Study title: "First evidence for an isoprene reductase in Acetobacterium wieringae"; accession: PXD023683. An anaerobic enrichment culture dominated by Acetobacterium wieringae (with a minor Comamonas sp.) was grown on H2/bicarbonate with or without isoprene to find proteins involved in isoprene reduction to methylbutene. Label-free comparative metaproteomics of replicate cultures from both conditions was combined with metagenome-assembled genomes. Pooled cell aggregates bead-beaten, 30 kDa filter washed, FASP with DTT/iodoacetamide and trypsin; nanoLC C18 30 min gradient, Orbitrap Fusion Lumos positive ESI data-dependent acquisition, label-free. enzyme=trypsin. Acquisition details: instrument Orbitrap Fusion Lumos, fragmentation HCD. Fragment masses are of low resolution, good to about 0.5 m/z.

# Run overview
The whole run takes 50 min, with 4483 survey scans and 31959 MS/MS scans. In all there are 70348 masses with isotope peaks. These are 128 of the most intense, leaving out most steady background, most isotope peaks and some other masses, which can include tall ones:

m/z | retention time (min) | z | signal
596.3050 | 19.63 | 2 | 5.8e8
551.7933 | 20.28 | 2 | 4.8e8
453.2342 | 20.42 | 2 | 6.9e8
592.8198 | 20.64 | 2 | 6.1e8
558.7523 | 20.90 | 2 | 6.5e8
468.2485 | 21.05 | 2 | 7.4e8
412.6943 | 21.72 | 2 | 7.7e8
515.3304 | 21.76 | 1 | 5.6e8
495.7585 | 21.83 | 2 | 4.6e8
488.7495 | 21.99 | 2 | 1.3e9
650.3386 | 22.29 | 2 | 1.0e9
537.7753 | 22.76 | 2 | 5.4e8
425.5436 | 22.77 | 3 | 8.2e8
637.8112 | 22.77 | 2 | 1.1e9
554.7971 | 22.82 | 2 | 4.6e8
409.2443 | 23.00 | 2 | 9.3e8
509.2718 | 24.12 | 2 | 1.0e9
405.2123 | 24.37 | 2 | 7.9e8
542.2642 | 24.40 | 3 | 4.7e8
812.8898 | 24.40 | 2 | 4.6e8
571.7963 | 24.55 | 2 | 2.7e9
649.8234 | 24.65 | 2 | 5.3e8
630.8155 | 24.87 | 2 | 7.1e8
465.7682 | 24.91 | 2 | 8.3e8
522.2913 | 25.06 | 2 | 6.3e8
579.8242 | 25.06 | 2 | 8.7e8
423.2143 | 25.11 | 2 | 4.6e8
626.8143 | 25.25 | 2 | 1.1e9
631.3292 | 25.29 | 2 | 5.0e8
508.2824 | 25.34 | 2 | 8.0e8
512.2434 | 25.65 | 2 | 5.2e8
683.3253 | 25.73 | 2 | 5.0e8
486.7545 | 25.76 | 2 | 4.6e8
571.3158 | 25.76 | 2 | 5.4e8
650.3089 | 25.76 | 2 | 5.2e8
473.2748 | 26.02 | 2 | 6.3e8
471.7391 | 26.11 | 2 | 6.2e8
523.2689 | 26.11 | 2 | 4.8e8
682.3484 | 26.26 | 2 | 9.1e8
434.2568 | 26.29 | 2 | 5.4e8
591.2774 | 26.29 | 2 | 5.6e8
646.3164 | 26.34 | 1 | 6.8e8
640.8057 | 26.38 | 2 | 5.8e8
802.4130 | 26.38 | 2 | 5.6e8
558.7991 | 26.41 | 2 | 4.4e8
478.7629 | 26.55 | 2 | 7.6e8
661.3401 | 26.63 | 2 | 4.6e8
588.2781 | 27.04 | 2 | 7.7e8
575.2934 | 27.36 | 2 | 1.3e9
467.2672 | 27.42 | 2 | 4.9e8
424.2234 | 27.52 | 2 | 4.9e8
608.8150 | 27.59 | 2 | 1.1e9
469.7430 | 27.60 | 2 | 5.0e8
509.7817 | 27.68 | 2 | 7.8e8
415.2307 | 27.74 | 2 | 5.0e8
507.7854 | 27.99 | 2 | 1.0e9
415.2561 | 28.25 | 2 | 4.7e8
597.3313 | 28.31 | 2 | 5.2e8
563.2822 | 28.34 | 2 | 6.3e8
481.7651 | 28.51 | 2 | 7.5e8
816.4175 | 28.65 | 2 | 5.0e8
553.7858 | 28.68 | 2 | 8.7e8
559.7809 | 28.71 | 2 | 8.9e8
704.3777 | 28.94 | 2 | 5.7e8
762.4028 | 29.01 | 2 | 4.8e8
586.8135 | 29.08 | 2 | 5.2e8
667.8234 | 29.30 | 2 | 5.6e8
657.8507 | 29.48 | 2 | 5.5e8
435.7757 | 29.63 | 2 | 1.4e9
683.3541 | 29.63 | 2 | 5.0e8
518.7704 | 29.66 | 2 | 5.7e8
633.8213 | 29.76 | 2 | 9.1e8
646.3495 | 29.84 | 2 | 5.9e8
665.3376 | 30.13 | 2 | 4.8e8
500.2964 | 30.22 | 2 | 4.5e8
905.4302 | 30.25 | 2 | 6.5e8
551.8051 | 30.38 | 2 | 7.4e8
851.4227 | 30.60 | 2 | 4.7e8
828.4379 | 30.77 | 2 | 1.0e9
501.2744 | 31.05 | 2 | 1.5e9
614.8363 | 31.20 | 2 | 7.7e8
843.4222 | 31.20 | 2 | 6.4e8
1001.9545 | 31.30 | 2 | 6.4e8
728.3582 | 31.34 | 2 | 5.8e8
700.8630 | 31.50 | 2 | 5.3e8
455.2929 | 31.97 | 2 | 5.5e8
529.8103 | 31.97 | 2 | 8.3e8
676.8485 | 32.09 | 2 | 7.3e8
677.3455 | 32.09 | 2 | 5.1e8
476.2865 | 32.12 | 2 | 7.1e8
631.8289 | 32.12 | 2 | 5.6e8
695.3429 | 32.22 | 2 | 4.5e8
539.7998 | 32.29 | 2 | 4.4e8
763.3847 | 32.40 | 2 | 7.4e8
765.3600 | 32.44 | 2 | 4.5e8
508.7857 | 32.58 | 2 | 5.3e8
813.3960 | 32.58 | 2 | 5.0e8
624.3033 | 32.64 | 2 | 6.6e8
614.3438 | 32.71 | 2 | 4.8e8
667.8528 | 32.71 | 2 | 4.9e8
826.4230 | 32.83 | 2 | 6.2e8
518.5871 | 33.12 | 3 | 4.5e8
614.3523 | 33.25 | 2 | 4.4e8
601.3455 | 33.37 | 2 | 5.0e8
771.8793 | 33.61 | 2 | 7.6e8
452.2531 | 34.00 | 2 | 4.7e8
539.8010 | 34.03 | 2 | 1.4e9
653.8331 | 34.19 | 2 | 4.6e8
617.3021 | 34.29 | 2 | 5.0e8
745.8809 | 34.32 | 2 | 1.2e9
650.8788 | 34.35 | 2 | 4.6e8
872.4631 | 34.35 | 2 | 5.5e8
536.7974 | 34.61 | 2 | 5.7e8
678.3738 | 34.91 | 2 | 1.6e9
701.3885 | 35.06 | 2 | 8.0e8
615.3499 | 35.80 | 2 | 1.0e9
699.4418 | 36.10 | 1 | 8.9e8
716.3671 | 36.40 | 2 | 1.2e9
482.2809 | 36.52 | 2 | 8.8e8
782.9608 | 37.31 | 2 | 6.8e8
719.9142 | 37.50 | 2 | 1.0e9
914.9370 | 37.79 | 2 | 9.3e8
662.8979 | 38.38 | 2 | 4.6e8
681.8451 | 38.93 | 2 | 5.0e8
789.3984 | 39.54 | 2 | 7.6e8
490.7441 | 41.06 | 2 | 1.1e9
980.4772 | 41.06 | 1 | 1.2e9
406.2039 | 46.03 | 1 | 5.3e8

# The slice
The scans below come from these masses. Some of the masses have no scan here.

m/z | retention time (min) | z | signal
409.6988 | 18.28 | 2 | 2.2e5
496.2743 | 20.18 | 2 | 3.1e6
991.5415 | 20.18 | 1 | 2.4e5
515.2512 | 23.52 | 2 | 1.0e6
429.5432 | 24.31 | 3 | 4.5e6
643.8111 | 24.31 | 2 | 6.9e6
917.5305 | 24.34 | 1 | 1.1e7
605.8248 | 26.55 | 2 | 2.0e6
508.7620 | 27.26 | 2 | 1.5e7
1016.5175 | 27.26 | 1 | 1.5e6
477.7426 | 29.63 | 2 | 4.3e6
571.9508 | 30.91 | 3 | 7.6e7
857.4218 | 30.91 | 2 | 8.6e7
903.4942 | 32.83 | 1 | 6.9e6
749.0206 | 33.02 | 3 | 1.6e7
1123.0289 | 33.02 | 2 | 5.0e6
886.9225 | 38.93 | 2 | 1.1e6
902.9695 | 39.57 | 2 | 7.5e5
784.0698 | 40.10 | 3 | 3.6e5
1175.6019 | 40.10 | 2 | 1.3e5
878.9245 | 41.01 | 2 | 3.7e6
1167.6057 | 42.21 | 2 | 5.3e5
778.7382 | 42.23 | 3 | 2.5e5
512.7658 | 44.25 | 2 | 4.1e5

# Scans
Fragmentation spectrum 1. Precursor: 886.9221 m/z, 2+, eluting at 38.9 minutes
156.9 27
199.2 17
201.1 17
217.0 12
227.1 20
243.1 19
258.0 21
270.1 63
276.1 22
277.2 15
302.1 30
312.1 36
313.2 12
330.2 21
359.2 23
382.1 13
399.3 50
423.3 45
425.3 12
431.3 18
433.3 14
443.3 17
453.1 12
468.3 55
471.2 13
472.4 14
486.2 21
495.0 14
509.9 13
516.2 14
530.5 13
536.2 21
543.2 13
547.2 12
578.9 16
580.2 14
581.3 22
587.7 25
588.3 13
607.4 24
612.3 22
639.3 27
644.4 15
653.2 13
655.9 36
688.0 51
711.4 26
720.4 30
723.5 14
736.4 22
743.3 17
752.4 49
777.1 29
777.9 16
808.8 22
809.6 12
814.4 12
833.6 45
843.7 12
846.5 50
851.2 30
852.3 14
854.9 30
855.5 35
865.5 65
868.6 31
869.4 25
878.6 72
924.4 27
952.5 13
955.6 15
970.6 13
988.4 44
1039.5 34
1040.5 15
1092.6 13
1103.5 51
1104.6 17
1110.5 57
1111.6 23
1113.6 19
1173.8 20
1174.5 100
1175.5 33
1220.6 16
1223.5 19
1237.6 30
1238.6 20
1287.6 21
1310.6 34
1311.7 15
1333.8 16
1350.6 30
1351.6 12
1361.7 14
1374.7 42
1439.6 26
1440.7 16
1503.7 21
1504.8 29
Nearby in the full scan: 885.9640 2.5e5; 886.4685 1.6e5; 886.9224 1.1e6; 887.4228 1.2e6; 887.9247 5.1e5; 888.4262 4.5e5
Annotation: 276.1 = y2 +EK, 423.3 = y3 +M[Oxidation], 536.2 = y4 +I, 607.4 = y5 +A, 736.4 = y6 +E, 988.4 = y8 +HD, 1103.5 = y9 +D, 1174.5 = y10 +A, 1287.6 = y11 +I, 644.4 = y11^2, 1374.7 = y12 +S, 688.0 = y12^2, 1503.7 = y13 +E, 752.4 = y13^2, 270.1 = b2 +[Carbamyl]-LI, 399.3 = b3 +E, 1237.6 = b11, 1350.6 = b12 +I, 468.3 = b4-H2O, 581.3 = b5-H2O, 1104.6 = y9 M+1, 1175.5 = y10 M+1, 1238.6 = b11 M+1, 1351.6 = b12 M+1
Suggested sequence: [Carbamyl]-LIESIADHDEAIM[Oxidation]EK - fairly high, 85% or something unlisted - very low, 15%

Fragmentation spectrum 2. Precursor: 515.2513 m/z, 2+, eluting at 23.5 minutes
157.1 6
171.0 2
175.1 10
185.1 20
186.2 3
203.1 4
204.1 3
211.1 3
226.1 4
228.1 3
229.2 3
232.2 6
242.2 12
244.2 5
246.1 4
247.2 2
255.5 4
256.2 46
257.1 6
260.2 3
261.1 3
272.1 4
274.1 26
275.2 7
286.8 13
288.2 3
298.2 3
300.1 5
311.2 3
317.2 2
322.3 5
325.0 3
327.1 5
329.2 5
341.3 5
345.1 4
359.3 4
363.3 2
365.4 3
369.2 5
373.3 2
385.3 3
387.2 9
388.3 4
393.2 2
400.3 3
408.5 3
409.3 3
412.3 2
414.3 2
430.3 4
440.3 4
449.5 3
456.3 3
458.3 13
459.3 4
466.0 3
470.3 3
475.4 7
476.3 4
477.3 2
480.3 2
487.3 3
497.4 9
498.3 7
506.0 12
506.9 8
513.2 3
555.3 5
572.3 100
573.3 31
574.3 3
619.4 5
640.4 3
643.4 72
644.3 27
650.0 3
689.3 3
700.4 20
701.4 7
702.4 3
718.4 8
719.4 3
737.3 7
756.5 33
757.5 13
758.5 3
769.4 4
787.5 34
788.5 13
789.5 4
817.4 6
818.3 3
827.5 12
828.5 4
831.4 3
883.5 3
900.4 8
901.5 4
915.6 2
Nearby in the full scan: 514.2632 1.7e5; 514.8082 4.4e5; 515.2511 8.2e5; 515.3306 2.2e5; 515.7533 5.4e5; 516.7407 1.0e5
Annotation: 232.2 = y2 +GR, 475.4 = y4 +NE, 572.3 = y5 +P, 286.8 = y5^2, 643.4 = y6 +A, 756.5 = y7 +L, 827.5 = y8 +A, 203.1 = b2 +DS, 274.1 = b3 +A, 387.2 = b4 +L, 458.3 = b5 +A, 157.1 = y1-H2O, 185.1 = b2-H2O, 256.2 = b3-H2O, 369.2 = b4-H2O, 440.3 = b5-H2O, 246.1 = a3, 359.3 = a4, 175.1 = y1 or a2, 459.3 = b5 M+1, 573.3 = y5 M+1, 644.3 = y6 M+1, 757.5 = y7 M+1, 828.5 = y8 M+1
Suggested sequence: DSALAPNEGR - high, 99%

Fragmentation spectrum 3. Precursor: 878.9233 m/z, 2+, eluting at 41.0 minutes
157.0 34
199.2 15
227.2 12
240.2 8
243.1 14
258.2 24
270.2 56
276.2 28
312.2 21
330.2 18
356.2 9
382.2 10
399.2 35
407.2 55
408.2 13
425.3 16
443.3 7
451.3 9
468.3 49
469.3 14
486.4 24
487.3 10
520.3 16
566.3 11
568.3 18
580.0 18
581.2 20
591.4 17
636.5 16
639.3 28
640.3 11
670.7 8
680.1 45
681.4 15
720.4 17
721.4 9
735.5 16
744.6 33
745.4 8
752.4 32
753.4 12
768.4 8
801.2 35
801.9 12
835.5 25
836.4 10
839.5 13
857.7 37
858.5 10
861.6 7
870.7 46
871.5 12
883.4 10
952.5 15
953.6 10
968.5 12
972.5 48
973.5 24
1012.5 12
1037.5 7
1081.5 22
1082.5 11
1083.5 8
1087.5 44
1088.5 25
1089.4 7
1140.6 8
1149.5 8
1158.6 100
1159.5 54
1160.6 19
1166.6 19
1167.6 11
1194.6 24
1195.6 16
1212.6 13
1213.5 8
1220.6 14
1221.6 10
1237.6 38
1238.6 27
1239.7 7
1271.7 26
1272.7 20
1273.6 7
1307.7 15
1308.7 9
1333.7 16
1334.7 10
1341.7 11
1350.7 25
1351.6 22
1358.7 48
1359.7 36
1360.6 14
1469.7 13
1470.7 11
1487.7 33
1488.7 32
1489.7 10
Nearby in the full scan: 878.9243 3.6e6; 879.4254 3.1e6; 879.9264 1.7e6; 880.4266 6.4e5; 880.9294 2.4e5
Against scan 1, this peptide measures about 16.00 Da lighter. Shared peaks include scan 1's b2, b3, b11, b12 and y2. Moved by the same mass: that scan's y3 to 407.2, y4 to 520.3, y5 to 591.4, y6 to 720.4, y8 to 972.5.
Annotation: 276.2 = y2 +EK, 407.2 = y3 +M, 520.3 = y4 +I, 591.4 = y5 +A, 720.4 = y6 +E, 835.5 = y7 +D, 972.5 = y8 +H, 1087.5 = y9 +D, 1158.6 = y10 +A, 580.0 = y10^2, 1271.7 = y11 +I, 636.5 = y11^2, 1358.7 = y12 +S, 680.1 = y12^2, 1487.7 = y13 +E, 744.6 = y13^2, 801.2 = y14^2 +I, 157.0 = b1 +[Carbamyl]-L, 270.2 = b2 +I, 399.2 = b3 +E, 486.4 = b4 +S, 1037.5 = b9, 1166.6 = b10 +E, 1237.6 = b11 +A, 1350.7 = b12 +I, 258.2 = y2-H2O, 1140.6 = y10-H2O, 1341.7 = y12-NH3, 1469.7 = y13-H2O, 468.3 = b4-H2O, 768.4 = b7-NH3, 1149.5 = b10-NH3, 408.2 = y3 M+1, 469.3 = b4-H2O M+1, 487.3 = b4 M+1, 721.4 = y6 M+1, 836.4 = y7 M+1, 973.5 = y8 M+1, 1088.5 = y9 M+1, 1159.5 = y10 M+1, 1167.6 = b10 M+1, 1238.6 = b11 M+1, 1272.7 = y11 M+1, 1351.6 = b12 M+1, 1359.7 = y12 M+1, 1488.7 = y13 M+1
Suggested sequence: [Carbamyl]-LIESIADHDEAIMEK - fairly high, 85% or something unlisted - very low, 15%

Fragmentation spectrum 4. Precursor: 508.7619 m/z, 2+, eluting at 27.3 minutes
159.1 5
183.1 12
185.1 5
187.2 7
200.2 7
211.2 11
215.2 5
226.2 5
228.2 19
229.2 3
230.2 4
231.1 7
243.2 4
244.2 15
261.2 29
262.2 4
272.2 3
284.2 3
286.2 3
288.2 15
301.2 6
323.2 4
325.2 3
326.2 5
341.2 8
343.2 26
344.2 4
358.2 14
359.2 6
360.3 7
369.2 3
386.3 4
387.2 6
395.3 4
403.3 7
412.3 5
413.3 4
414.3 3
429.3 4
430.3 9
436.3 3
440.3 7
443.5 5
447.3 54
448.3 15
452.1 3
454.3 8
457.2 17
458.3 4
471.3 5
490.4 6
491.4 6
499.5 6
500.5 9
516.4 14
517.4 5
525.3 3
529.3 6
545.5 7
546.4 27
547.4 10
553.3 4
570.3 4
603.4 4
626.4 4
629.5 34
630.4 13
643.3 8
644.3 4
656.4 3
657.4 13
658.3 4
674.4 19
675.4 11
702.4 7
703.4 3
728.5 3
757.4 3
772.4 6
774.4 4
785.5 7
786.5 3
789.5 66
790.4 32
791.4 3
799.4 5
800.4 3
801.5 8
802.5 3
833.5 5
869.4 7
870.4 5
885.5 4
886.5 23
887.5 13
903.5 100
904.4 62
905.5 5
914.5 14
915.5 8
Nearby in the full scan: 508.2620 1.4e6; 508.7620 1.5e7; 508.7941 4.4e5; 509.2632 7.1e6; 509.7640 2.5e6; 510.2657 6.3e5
Annotation: 261.2 = y2 +NK, 447.3 = y3 +W, 546.4 = y4 +V, 674.4 = y5 +Q, 789.5 = y6 +D, 903.5 = y7 +N, 228.2 = b2 +IN, 343.2 = b3 +D, 471.3 = b4 +Q, 570.3 = b5 +V, 243.2 = y2-H2O, 244.2 = y2-NH3, 429.3 = y3-H2O, 430.3 = y3-NH3, 529.3 = y4-NH3, 657.4 = y5-NH3, 772.4 = y6-NH3, 886.5 = y7-NH3, 211.2 = b2-NH3, 325.2 = b3-H2O, 326.2 = b3-NH3, 454.3 = b4-NH3, 553.3 = b5-NH3, 200.2 = a2, 159.1 = immonium W, 448.3 = y3 M+1, 547.4 = y4 M+1, 658.3 = y5-NH3 M+1, 790.4 = y6 M+1, 887.5 = y7-NH3 M+1, 904.4 = y7 M+1
Suggested sequence: INDQVWNK - high, 98%

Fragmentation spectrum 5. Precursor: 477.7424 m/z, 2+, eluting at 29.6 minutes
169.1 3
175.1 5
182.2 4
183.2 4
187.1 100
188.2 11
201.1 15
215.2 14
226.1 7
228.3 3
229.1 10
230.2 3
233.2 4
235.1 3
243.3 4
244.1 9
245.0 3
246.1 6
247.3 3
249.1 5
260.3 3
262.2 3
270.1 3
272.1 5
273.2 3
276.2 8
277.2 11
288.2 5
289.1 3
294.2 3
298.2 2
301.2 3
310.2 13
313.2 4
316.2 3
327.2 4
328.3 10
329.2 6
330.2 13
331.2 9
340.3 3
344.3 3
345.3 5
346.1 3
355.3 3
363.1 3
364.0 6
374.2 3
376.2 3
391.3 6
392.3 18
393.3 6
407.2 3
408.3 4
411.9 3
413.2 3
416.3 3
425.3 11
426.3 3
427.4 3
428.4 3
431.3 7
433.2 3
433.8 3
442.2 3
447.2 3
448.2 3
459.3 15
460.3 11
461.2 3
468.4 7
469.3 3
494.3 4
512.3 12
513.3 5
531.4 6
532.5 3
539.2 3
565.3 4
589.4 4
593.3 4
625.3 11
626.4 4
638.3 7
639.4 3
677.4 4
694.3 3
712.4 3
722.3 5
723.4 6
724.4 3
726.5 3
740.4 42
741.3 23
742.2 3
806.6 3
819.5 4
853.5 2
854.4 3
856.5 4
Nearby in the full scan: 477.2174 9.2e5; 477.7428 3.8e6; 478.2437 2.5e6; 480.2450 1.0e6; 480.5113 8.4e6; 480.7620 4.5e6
Annotation: 182.2 = y1 +Y, 310.2 = y2 +K, 625.3 = y5 +LSD, 740.4 = y6 +D, 853.5 = y7 +I, 215.2 = b2 +TI, 330.2 = b3 +D, 407.2 = y3-H2O, 723.4 = y6-NH3, 187.1 = a2, 425.3 = y3 or b4-H2O, 512.3 = y4 or b5-H2O, 626.4 = y5 M+1, 724.4 = y6-NH3 M+1, 741.3 = y6 M+1
Suggested sequence: TIDLSDKY - high, 98%

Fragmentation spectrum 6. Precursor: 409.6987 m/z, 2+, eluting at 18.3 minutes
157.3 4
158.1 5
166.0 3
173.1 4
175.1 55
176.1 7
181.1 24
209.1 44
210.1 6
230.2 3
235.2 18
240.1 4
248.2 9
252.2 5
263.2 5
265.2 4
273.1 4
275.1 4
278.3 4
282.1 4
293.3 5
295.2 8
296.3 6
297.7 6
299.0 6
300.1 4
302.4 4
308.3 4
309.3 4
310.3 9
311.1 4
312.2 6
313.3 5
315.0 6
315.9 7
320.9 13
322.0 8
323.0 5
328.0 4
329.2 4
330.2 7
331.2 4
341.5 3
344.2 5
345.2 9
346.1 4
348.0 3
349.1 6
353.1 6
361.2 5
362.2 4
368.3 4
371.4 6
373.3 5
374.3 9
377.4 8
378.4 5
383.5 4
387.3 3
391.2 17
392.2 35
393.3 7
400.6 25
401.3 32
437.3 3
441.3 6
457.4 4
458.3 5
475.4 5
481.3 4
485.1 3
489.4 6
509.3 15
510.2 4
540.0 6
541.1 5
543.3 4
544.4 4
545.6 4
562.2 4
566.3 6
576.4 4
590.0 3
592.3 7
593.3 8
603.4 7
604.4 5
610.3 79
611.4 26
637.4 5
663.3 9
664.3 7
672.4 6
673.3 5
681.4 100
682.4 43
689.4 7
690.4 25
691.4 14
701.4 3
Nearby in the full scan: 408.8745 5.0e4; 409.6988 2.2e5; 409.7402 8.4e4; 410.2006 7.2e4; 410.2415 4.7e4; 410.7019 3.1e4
Annotation: 175.1 = y1 +R, 509.3 = y4 +GNY, 610.3 = y5 +T, 681.4 = y6 +A, 209.1 = b2 +HA, 310.3 = b3 +T, 481.3 = b5 +GN, 592.3 = y5-H2O, 593.3 = y5-NH3, 663.3 = y6-H2O, 181.1 = a2, 400.6 = p-H2O^2, 510.2 = y4 M+1, 611.4 = y5 M+1, 682.4 = y6 M+1
Suggested sequence: HATGNYR - fairly high, 95%

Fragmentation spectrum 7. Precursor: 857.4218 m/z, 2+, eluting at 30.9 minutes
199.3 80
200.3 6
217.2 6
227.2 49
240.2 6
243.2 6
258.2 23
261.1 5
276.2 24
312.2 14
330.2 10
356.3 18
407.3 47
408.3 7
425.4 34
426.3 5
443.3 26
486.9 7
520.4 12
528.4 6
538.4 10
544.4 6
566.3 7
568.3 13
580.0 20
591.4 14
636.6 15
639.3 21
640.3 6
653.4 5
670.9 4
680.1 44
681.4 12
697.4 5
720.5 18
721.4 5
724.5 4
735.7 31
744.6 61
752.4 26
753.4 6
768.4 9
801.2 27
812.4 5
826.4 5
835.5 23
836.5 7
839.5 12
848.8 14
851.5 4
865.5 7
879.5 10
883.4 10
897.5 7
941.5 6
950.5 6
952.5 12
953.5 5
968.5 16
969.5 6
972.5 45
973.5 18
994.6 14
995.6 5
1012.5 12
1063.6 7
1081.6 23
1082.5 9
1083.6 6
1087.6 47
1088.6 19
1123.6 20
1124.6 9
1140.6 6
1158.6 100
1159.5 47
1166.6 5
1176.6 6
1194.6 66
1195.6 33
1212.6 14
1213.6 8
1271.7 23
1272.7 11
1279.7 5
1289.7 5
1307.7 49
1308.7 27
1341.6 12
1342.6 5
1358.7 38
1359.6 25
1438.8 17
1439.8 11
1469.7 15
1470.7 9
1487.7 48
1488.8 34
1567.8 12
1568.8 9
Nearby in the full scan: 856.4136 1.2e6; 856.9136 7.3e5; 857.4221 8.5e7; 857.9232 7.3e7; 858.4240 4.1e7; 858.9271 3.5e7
Compared with scan 3, this peptide measures about 43.00 Da lighter. Recurring here: scan 3's y10^2, y11, y11^2, y12, y12^2, y13, y13^2 and y14^2. Moved by the same mass: scan 3's b2 to 227.2, b3 to 356.3, b4 to 443.3, b9 to 994.6, b10 to 1123.6.
Annotation: 276.2 = y2 +EK, 407.3 = y3 +M, 520.4 = y4 +I, 591.4 = y5 +A, 720.5 = y6 +E, 835.5 = y7 +D, 972.5 = y8 +H, 486.9 = y8^2, 1087.6 = y9 +D, 544.4 = y9^2, 1158.6 = y10 +A, 580.0 = y10^2, 1271.7 = y11 +I, 636.6 = y11^2, 1358.7 = y12 +S, 680.1 = y12^2, 1487.7 = y13 +E, 744.6 = y13^2, 801.2 = y14^2 +I, 227.2 = b2 +LI, 356.3 = b3 +E, 443.3 = b4 +S, 879.5 = b8, 994.6 = b9 +D, 1123.6 = b10 +E, 1194.6 = b11 +A, 1307.7 = b12 +I, 1438.8 = b13 +M, 1567.8 = b14 +E, 258.2 = y2-H2O, 1140.6 = y10-H2O, 670.9 = y12-H2O^2, 1469.7 = y13-H2O, 425.4 = b4-H2O, 538.4 = b5-H2O, 724.5 = b7-H2O, 1176.6 = b11-H2O, 1289.7 = b12-H2O, 199.3 = a2, 528.4 = a5, 851.5 = a8, 1166.6 = a11, 1279.7 = a12, 848.8 = p-H2O^2, 408.3 = y3 M+1, 426.3 = b4-H2O M+1, 721.4 = y6 M+1, 836.5 = y7 M+1, 973.5 = y8 M+1, 995.6 = b9 M+1, 1088.6 = y9 M+1, 1124.6 = b10 M+1, 1159.5 = y10 M+1, 1195.6 = b11 M+1, 1272.7 = y11 M+1, 1308.7 = b12 M+1, 1359.6 = y12 M+1, 1439.8 = b13 M+1, 1488.8 = y13 M+1, 1568.8 = b14 M+1
Suggested sequence: LIESIADHDEAIMEK - high, 99%

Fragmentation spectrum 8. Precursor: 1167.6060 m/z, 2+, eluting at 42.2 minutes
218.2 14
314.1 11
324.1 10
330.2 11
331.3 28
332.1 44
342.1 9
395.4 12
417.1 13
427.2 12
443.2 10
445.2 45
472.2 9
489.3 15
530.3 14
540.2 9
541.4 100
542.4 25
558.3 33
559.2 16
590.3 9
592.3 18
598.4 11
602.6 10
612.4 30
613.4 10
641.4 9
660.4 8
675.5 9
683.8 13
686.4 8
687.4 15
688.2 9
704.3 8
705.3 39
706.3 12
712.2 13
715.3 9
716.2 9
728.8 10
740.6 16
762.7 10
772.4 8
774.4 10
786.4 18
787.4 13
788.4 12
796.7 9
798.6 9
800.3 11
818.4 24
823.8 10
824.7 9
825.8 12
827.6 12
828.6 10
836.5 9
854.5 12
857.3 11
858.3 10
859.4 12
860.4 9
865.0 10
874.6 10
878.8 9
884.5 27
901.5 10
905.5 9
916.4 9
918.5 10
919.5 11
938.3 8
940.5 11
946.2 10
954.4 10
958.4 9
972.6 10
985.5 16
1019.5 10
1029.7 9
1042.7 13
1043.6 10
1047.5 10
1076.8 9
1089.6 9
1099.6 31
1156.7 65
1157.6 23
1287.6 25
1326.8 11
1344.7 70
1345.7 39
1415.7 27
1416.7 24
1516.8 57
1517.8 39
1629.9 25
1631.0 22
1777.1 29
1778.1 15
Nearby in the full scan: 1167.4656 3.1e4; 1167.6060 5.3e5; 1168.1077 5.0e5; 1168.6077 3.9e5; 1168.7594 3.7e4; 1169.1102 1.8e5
Annotation: 218.2 = y2 +AK, 331.3 = y3 +I, 541.4 = y5 +PI, 612.4 = y6 +A, 740.6 = y8 +GA, 827.6 = y9 +S, 884.5 = y10 +G, 985.5 = y11 +T, 1042.7 = y12 +G, 1099.6 = y13 +G, 1156.7 = y14 +G, 1287.6 = y15 +M, 1344.7 = y16 +G, 1415.7 = y17 +A, 1516.8 = y18 +T, 1629.9 = y19 +L, 1777.1 = y20 +F, 332.1 = b3 +DTD, 445.2 = b4 +L, 558.3 = b5 +L, 705.3 = b6 +F, 818.4 = b7 +L, 919.5 = b8 +T, 1047.5 = b10 +AG, 314.1 = b3-H2O, 427.2 = b4-H2O, 540.2 = b5-H2O, 687.4 = b6-H2O, 800.3 = b7-H2O, 901.5 = b8-H2O, 972.6 = b9-H2O, 417.1 = a4, 530.3 = a5, 1019.5 = a10, 542.4 = y5 M+1, 559.2 = b5 M+1, 613.4 = y6 M+1, 706.3 = b6 M+1, 1043.6 = y12 M+1, 1157.6 = y14 M+1, 1345.7 = y16 M+1, 1416.7 = y17 M+1, 1517.8 = y18 M+1, 1631.0 = y19 M+1, 1778.1 = y20 M+1
Suggested sequence: DTDLLFLTAGMGGGTGSGAAPIIAK - high, 99%

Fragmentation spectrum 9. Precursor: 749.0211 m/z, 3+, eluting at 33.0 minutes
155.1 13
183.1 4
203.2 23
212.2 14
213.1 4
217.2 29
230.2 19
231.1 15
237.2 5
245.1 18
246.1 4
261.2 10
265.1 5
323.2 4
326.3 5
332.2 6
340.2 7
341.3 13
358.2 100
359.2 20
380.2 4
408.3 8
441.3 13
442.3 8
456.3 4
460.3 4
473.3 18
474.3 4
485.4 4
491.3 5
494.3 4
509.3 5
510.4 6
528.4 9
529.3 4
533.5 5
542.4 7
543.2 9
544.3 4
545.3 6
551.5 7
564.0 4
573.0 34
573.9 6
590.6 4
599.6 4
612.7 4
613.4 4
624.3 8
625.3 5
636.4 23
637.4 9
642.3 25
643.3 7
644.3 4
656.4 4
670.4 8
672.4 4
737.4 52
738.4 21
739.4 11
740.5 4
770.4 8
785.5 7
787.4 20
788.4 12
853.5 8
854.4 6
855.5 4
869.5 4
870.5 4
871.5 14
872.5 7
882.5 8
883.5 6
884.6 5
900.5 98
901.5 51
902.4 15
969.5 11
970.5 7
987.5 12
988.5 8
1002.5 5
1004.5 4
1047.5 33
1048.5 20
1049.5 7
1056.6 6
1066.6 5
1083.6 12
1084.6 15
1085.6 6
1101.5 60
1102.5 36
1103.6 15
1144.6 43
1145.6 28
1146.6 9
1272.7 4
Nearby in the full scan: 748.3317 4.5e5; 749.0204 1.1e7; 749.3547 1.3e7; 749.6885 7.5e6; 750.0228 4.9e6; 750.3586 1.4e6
Annotation: 261.2 = y2 +NK, 358.2 = y3 +P, 473.3 = y4 +D, 237.2 = y4^2, 636.4 = y5 +Y, 737.4 = y6 +T, 1047.5 = y8 +FY, 1144.6 = y9 +P, 573.0 = y9^2, 332.2 = b3 +VMT, 460.3 = b4 +K, 670.4 = b6 +PI, 785.5 = b7 +D, 987.5 = b9 +DS, 494.3 = b9^2, 1101.5 = b10 +N, 551.5 = b10^2, 340.2 = y3-H2O, 341.3 = y3-NH3, 456.3 = y4-NH3, 969.5 = b9-H2O, 1083.6 = b10-H2O, 203.2 = a2, 882.5 = b8-H2O or y7-H2O, 900.5 = y7 or b8, 359.2 = y3 M+1, 474.3 = y4 M+1, 637.4 = y5 M+1, 738.4 = y6 M+1, 988.5 = b9 M+1, 1048.5 = y8 M+1, 1102.5 = b10 M+1, 1145.6 = y9 M+1
Suggested sequence: VMTKPIDDSNPFYTYDPNK - high, 99%

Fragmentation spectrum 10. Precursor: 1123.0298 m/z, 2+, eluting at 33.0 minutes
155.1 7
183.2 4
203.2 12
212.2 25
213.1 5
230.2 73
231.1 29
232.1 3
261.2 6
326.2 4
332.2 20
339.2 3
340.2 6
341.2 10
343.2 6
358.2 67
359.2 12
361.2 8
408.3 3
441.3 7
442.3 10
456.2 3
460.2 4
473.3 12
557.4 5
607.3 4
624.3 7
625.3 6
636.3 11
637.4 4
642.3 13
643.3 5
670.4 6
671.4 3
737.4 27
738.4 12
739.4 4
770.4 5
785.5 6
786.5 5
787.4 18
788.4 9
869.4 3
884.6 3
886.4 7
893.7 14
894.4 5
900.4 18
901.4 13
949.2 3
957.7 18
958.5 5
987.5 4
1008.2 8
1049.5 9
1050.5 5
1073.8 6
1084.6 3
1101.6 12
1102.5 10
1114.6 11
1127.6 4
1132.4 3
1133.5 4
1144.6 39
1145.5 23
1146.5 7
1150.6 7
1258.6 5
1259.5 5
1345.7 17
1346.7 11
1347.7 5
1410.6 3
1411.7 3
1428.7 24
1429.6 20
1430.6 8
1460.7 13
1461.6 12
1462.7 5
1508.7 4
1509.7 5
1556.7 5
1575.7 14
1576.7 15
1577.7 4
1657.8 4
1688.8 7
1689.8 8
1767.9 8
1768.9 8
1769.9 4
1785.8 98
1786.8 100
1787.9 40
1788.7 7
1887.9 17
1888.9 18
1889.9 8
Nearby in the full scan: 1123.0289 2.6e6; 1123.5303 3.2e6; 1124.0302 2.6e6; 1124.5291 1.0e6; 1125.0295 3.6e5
Same neutral mass as scan 9, in a different charge state and at about the same time. The peaks in common include that scan's b9, b10, y2, y3, y4, y5, y6 and y9.
Annotation: 261.2 = y2 +NK, 358.2 = y3 +P, 473.3 = y4 +D, 636.3 = y5 +Y, 737.4 = y6 +T, 1144.6 = y9 +PFY, 1258.6 = y10 +N, 1460.7 = y12 +DS, 1575.7 = y13 +D, 1688.8 = y14 +I, 1785.8 = y15 +P, 893.7 = y15^2, 957.7 = y16^2 +K, 1008.2 = y17^2 +T, 231.1 = b2 +VM, 332.2 = b3 +T, 460.2 = b4 +K, 557.4 = b5 +P, 670.4 = b6 +I, 785.5 = b7 +D, 987.5 = b9 +DS, 1101.6 = b10 +N, 1508.7 = b13 +PFY, 1887.9 = b16 +TYD, 340.2 = y3-H2O, 341.2 = y3-NH3, 456.2 = y4-NH3, 1127.6 = y9-NH3, 1767.9 = y15-H2O, 442.3 = b4-H2O, 1084.6 = b10-NH3, 203.2 = a2, 900.4 = y7 or b8, 1345.7 = b12 or y11, 359.2 = y3 M+1, 637.4 = y5 M+1, 671.4 = b6 M+1, 738.4 = y6 M+1, 1102.5 = b10 M+1, 1145.5 = y9 M+1, 1259.5 = y10 M+1, 1461.6 = y12 M+1, 1509.7 = b13 M+1, 1576.7 = y13 M+1, 1689.8 = y14 M+1, 1786.8 = y15 M+1, 1888.9 = b16 M+1
Suggested sequence: VMTKPIDDSNPFYTYDPNK - high, 99%

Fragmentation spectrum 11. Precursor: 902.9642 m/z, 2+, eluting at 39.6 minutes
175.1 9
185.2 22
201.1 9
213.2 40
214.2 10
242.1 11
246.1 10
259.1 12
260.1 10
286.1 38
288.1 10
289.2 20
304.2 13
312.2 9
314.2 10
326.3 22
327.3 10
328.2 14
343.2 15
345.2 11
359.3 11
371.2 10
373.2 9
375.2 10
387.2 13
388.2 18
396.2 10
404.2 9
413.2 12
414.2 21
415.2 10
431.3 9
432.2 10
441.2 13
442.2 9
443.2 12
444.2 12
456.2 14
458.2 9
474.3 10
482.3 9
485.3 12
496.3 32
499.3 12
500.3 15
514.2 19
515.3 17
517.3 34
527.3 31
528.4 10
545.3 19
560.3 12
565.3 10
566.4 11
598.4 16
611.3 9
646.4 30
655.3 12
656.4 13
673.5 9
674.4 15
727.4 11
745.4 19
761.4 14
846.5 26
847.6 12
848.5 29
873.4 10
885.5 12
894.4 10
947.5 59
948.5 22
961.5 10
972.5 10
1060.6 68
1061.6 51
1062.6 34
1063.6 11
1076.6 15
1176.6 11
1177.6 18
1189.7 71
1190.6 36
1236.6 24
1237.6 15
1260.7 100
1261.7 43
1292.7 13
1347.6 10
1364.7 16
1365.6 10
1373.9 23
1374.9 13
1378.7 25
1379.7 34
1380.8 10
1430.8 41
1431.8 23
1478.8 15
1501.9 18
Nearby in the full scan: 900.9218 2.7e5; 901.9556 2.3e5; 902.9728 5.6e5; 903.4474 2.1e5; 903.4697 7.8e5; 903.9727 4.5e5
Annotation: 289.2 = y3 +AAK, 388.2 = y4 +V, 517.3 = y5 +E, 646.4 = y6 +E, 846.5 = y8 +TV, 947.5 = y9 +T, 474.3 = y9^2, 1060.6 = y10 +L, 1189.7 = y11 +E, 1260.7 = y12 +A, 1373.9 = y13 +L, 1430.8 = y14 +G, 1501.9 = y15 +A, 304.2 = b3 +ATM, 375.2 = b4 +A, 432.2 = b5 +G, 545.3 = b6 +L, 201.1 = y2-NH3, 500.3 = y5-NH3, 286.1 = b3-H2O, 414.2 = b5-H2O, 527.3 = b6-H2O, 598.4 = b7-H2O, 404.2 = a5, 727.4 = b8-H2O or y7-H2O, 745.4 = y7 or b8, 528.4 = b6-H2O M+1, 847.6 = y8 M+1, 948.5 = y9 M+1, 1061.6 = y10 M+1, 1190.6 = y11 M+1, 1261.7 = y12 M+1, 1374.9 = y13 M+1, 1431.8 = y14 M+1
Suggested sequence: ATMAGLAELTTVEEVAAK - fairly high, 90%

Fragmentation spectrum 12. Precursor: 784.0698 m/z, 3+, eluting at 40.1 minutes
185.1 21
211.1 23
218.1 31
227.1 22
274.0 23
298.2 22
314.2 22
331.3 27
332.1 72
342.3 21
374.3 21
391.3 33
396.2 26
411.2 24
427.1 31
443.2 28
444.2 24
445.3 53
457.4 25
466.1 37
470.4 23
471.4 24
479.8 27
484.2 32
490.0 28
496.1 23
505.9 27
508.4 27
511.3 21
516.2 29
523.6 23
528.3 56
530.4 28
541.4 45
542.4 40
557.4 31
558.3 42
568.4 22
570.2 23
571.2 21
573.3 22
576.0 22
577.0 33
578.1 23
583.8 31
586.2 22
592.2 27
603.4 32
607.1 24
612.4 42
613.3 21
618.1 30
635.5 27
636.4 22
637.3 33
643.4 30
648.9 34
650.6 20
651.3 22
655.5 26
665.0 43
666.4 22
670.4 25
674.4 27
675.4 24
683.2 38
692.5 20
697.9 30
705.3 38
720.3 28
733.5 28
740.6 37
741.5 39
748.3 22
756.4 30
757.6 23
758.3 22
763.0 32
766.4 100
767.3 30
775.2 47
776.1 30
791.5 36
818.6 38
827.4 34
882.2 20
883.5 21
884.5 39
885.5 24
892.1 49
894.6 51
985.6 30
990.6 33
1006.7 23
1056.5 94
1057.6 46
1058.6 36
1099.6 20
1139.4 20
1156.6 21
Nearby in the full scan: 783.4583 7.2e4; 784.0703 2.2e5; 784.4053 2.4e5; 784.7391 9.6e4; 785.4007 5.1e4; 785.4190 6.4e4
Compared with scan 8, the neutral mass is about 15.99 Da heavier. The peaks in common include scan 8's y5, y6, y8, y9, y10, y11, y13 and y14.
Annotation: 218.1 = y2 +AK, 331.3 = y3 +I, 541.4 = y5 +PI, 612.4 = y6 +A, 342.3 = y7^2 +A, 740.6 = y8 +G, 827.4 = y9 +S, 884.5 = y10 +G, 985.6 = y11 +T, 1099.6 = y13 +GG, 1156.6 = y14 +G, 332.1 = b3 +DTD, 445.3 = b4 +L, 558.3 = b5 +L, 705.3 = b6 +F, 818.6 = b7 +L, 990.6 = b9 +TA, 666.4 = y7-NH3, 674.4 = b14-H2O^2, 314.2 = y3-NH3 or b3-H2O, 613.3 = y6 M+1, 885.5 = y10 M+1
Suggested sequence: DTDLLFLTAGM[Oxidation]GGGTGSGAAPIIAK - high, 99%

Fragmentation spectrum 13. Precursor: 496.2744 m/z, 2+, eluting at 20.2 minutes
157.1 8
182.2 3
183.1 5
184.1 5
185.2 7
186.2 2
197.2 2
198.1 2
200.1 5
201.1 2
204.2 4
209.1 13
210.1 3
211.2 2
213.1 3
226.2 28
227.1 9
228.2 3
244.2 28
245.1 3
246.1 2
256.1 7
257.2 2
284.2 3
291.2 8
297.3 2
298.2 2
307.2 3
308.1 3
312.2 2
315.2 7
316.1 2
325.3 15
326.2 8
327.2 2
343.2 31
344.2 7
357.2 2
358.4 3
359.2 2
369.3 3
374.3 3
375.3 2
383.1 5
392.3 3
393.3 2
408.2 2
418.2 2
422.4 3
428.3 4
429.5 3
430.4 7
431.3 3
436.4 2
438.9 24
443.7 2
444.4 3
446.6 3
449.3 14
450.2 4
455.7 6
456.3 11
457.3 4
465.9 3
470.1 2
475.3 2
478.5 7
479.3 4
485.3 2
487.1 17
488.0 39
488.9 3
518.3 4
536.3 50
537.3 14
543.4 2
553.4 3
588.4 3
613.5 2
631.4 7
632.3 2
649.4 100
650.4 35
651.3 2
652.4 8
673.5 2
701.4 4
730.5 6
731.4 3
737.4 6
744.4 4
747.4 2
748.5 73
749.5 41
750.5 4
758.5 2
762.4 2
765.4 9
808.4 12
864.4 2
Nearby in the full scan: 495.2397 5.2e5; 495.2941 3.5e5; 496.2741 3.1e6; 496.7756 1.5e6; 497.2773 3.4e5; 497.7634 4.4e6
Annotation: 204.2 = y2 +GK, 291.2 = y3 +S, 392.3 = y4 +T, 449.3 = y5 +G, 536.3 = y6 +S, 649.4 = y7 +I, 748.5 = y8 +V, 438.9 = y9^2 +K, 244.2 = b2 +DK, 343.2 = b3 +V, 456.3 = b4 +I, 543.4 = b5 +S, 701.4 = b7 +GT, 518.3 = y6-H2O, 631.4 = y7-H2O, 730.5 = y8-H2O, 226.2 = b2-H2O, 325.3 = b3-H2O, 315.2 = a3, 428.3 = a4, 487.1 = p-H2O^2, 450.2 = y5 M+1, 457.3 = b4 M+1, 537.3 = y6 M+1, 650.4 = y7 M+1, 749.5 = y8 M+1
Suggested sequence: DKVISGTSGK - high, 99%

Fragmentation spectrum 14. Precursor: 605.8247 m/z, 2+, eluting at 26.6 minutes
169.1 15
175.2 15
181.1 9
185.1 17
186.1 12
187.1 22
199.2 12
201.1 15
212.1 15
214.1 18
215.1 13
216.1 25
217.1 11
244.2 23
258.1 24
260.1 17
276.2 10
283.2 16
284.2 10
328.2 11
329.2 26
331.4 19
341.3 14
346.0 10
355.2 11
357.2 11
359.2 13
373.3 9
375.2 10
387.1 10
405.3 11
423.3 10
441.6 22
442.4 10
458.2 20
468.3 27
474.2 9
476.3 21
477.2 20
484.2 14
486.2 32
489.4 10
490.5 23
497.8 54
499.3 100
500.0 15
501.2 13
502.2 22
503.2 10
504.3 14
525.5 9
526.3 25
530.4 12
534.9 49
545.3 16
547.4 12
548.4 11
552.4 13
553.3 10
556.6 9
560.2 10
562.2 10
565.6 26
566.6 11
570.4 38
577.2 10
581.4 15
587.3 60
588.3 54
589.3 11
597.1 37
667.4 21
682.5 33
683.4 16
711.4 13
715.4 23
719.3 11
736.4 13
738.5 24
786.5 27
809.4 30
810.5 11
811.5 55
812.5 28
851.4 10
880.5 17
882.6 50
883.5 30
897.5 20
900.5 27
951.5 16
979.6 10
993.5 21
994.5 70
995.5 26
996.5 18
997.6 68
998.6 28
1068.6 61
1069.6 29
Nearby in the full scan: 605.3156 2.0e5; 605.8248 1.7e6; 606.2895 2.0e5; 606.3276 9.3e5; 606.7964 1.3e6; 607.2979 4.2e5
Annotation: 331.4 = y3 +ALK, 468.3 = y4 +H, 581.4 = y5 +L, 682.5 = y6 +T, 811.5 = y7 +E, 882.6 = y8 +A, 997.6 = y9 +D, 499.3 = y9^2, 1068.6 = y10 +A, 534.9 = y10^2, 570.4 = y11^2 +A, 214.1 = b3 +AAA, 329.2 = b4 +D, 880.5 = b9, 951.5 = b10 +A, 979.6 = y9-H2O, 597.1 = p-H2O^2, 683.4 = y6 M+1, 812.5 = y7 M+1, 883.5 = y8 M+1, 998.6 = y9 M+1, 1069.6 = y10 M+1
Suggested sequence: AAADAETLHALK - high, 99%

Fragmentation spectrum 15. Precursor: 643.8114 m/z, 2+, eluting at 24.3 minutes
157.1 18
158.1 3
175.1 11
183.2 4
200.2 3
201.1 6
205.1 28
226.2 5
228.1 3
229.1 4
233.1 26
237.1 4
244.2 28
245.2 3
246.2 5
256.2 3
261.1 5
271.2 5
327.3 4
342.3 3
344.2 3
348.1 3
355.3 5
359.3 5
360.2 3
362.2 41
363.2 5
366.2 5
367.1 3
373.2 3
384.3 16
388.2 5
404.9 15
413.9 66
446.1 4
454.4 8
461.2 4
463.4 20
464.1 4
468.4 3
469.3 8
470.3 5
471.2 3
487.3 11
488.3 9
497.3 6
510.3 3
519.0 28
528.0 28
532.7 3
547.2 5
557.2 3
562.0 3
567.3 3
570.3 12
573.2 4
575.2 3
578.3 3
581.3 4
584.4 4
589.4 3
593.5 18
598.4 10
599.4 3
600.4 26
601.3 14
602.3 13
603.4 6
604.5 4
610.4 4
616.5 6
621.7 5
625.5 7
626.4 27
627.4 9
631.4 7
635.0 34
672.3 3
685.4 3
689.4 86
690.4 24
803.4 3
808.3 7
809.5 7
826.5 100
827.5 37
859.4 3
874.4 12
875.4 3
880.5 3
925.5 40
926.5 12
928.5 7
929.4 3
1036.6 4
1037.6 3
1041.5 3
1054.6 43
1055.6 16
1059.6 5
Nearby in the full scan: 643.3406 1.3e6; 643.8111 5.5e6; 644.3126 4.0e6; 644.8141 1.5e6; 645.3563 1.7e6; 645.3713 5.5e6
Annotation: 175.1 = y1 +R, 246.2 = y2 +A, 359.3 = y3 +I, 689.4 = y6 +SNE, 826.5 = y7 +H, 413.9 = y7^2, 925.5 = y8 +V, 463.4 = y8^2, 1054.6 = y9 +E, 528.0 = y9^2, 593.5 = y10^2 +M, 233.1 = b2 +TM, 362.2 = b3 +E, 461.2 = b4 +V, 598.4 = b5 +H, 685.4 = b6 +S, 928.5 = b8 +NE, 1041.5 = b9 +I, 157.1 = y1-H2O, 228.1 = y2-H2O, 342.3 = y3-NH3, 672.3 = y6-NH3, 809.5 = y7-NH3, 404.9 = y7-H2O^2, 454.4 = y8-H2O^2, 1036.6 = y9-H2O, 519.0 = y9-H2O^2, 344.2 = b3-H2O, 205.1 = a2, 570.3 = a5, 635.0 = p-H2O^2, 363.2 = b3 M+1, 599.4 = b5 M+1, 690.4 = y6 M+1, 827.5 = y7 M+1, 926.5 = y8 M+1, 929.4 = b8 M+1, 1055.6 = y9 M+1
Suggested sequence: TMEVHSNEIAR - high, 99%

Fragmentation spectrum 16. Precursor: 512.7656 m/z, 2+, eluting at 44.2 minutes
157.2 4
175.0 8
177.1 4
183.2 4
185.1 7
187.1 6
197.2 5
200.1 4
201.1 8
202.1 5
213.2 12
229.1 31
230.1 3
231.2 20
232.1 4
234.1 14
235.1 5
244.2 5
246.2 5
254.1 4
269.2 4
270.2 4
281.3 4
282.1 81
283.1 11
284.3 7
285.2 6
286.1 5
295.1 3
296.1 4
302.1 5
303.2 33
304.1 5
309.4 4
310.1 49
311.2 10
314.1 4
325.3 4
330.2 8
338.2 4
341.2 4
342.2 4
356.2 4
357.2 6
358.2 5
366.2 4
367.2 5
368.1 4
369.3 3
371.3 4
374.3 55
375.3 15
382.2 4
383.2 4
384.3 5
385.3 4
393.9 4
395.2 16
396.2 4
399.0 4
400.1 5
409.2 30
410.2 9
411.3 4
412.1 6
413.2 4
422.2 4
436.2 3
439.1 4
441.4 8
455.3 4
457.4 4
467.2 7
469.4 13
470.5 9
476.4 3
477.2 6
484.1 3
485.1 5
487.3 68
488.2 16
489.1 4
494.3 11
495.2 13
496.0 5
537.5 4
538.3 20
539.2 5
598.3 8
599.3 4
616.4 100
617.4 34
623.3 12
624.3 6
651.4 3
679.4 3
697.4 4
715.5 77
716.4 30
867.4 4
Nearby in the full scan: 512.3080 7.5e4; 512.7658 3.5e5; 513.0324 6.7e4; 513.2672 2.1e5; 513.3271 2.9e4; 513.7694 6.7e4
Annotation: 175.0 = y1 +R, 303.2 = y2 +Q, 374.3 = y3 +A, 487.3 = y4 +L, 616.4 = y5 +E, 409.2 = b3 +RDH, 538.3 = b4 +E, 651.4 = b5 +L, 356.2 = y3-H2O, 357.2 = y3-NH3, 598.3 = y5-H2O, 254.1 = b2-H2O, 375.3 = y3 M+1, 410.2 = b3 M+1, 488.2 = y4 M+1, 539.2 = b4 M+1, 617.4 = y5 M+1
Suggested sequence: RDHELAQR - low, 40% or something unlisted - low, 60%

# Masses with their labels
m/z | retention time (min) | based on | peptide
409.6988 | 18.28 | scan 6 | HATGNYR
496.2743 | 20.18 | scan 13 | DKVISGTSGK
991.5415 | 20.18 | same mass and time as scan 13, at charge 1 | DKVISGTSGK
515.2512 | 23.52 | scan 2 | DSALAPNEGR
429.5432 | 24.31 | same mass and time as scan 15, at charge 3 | TMEVHSNEIAR
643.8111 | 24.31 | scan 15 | TMEVHSNEIAR
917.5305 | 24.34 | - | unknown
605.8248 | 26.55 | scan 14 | AAADAETLHALK
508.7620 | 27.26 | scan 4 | INDQVWNK
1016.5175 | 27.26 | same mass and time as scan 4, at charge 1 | INDQVWNK
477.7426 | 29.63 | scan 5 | TIDLSDKY
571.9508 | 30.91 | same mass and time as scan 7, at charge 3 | LIESIADHDEAIMEK
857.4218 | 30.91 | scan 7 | LIESIADHDEAIMEK
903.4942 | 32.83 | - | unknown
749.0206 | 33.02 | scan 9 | VMTKPIDDSNPFYTYDPNK
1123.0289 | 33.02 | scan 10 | VMTKPIDDSNPFYTYDPNK
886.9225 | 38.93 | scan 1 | [Carbamyl]-LIESIADHDEAIM[Oxidation]EK
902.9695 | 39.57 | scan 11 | ATMAGLAELTTVEEVAAK
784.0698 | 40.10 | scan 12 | DTDLLFLTAGM[Oxidation]GGGTGSGAAPIIAK
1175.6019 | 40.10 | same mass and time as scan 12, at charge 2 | DTDLLFLTAGM[Oxidation]GGGTGSGAAPIIAK
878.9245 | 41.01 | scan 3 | [Carbamyl]-LIESIADHDEAIMEK
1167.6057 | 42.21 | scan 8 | DTDLLFLTAGMGGGTGSGAAPIIAK
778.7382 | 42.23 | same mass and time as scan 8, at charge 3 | DTDLLFLTAGMGGGTGSGAAPIIAK
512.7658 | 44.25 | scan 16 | RDHELAQR (only a guess)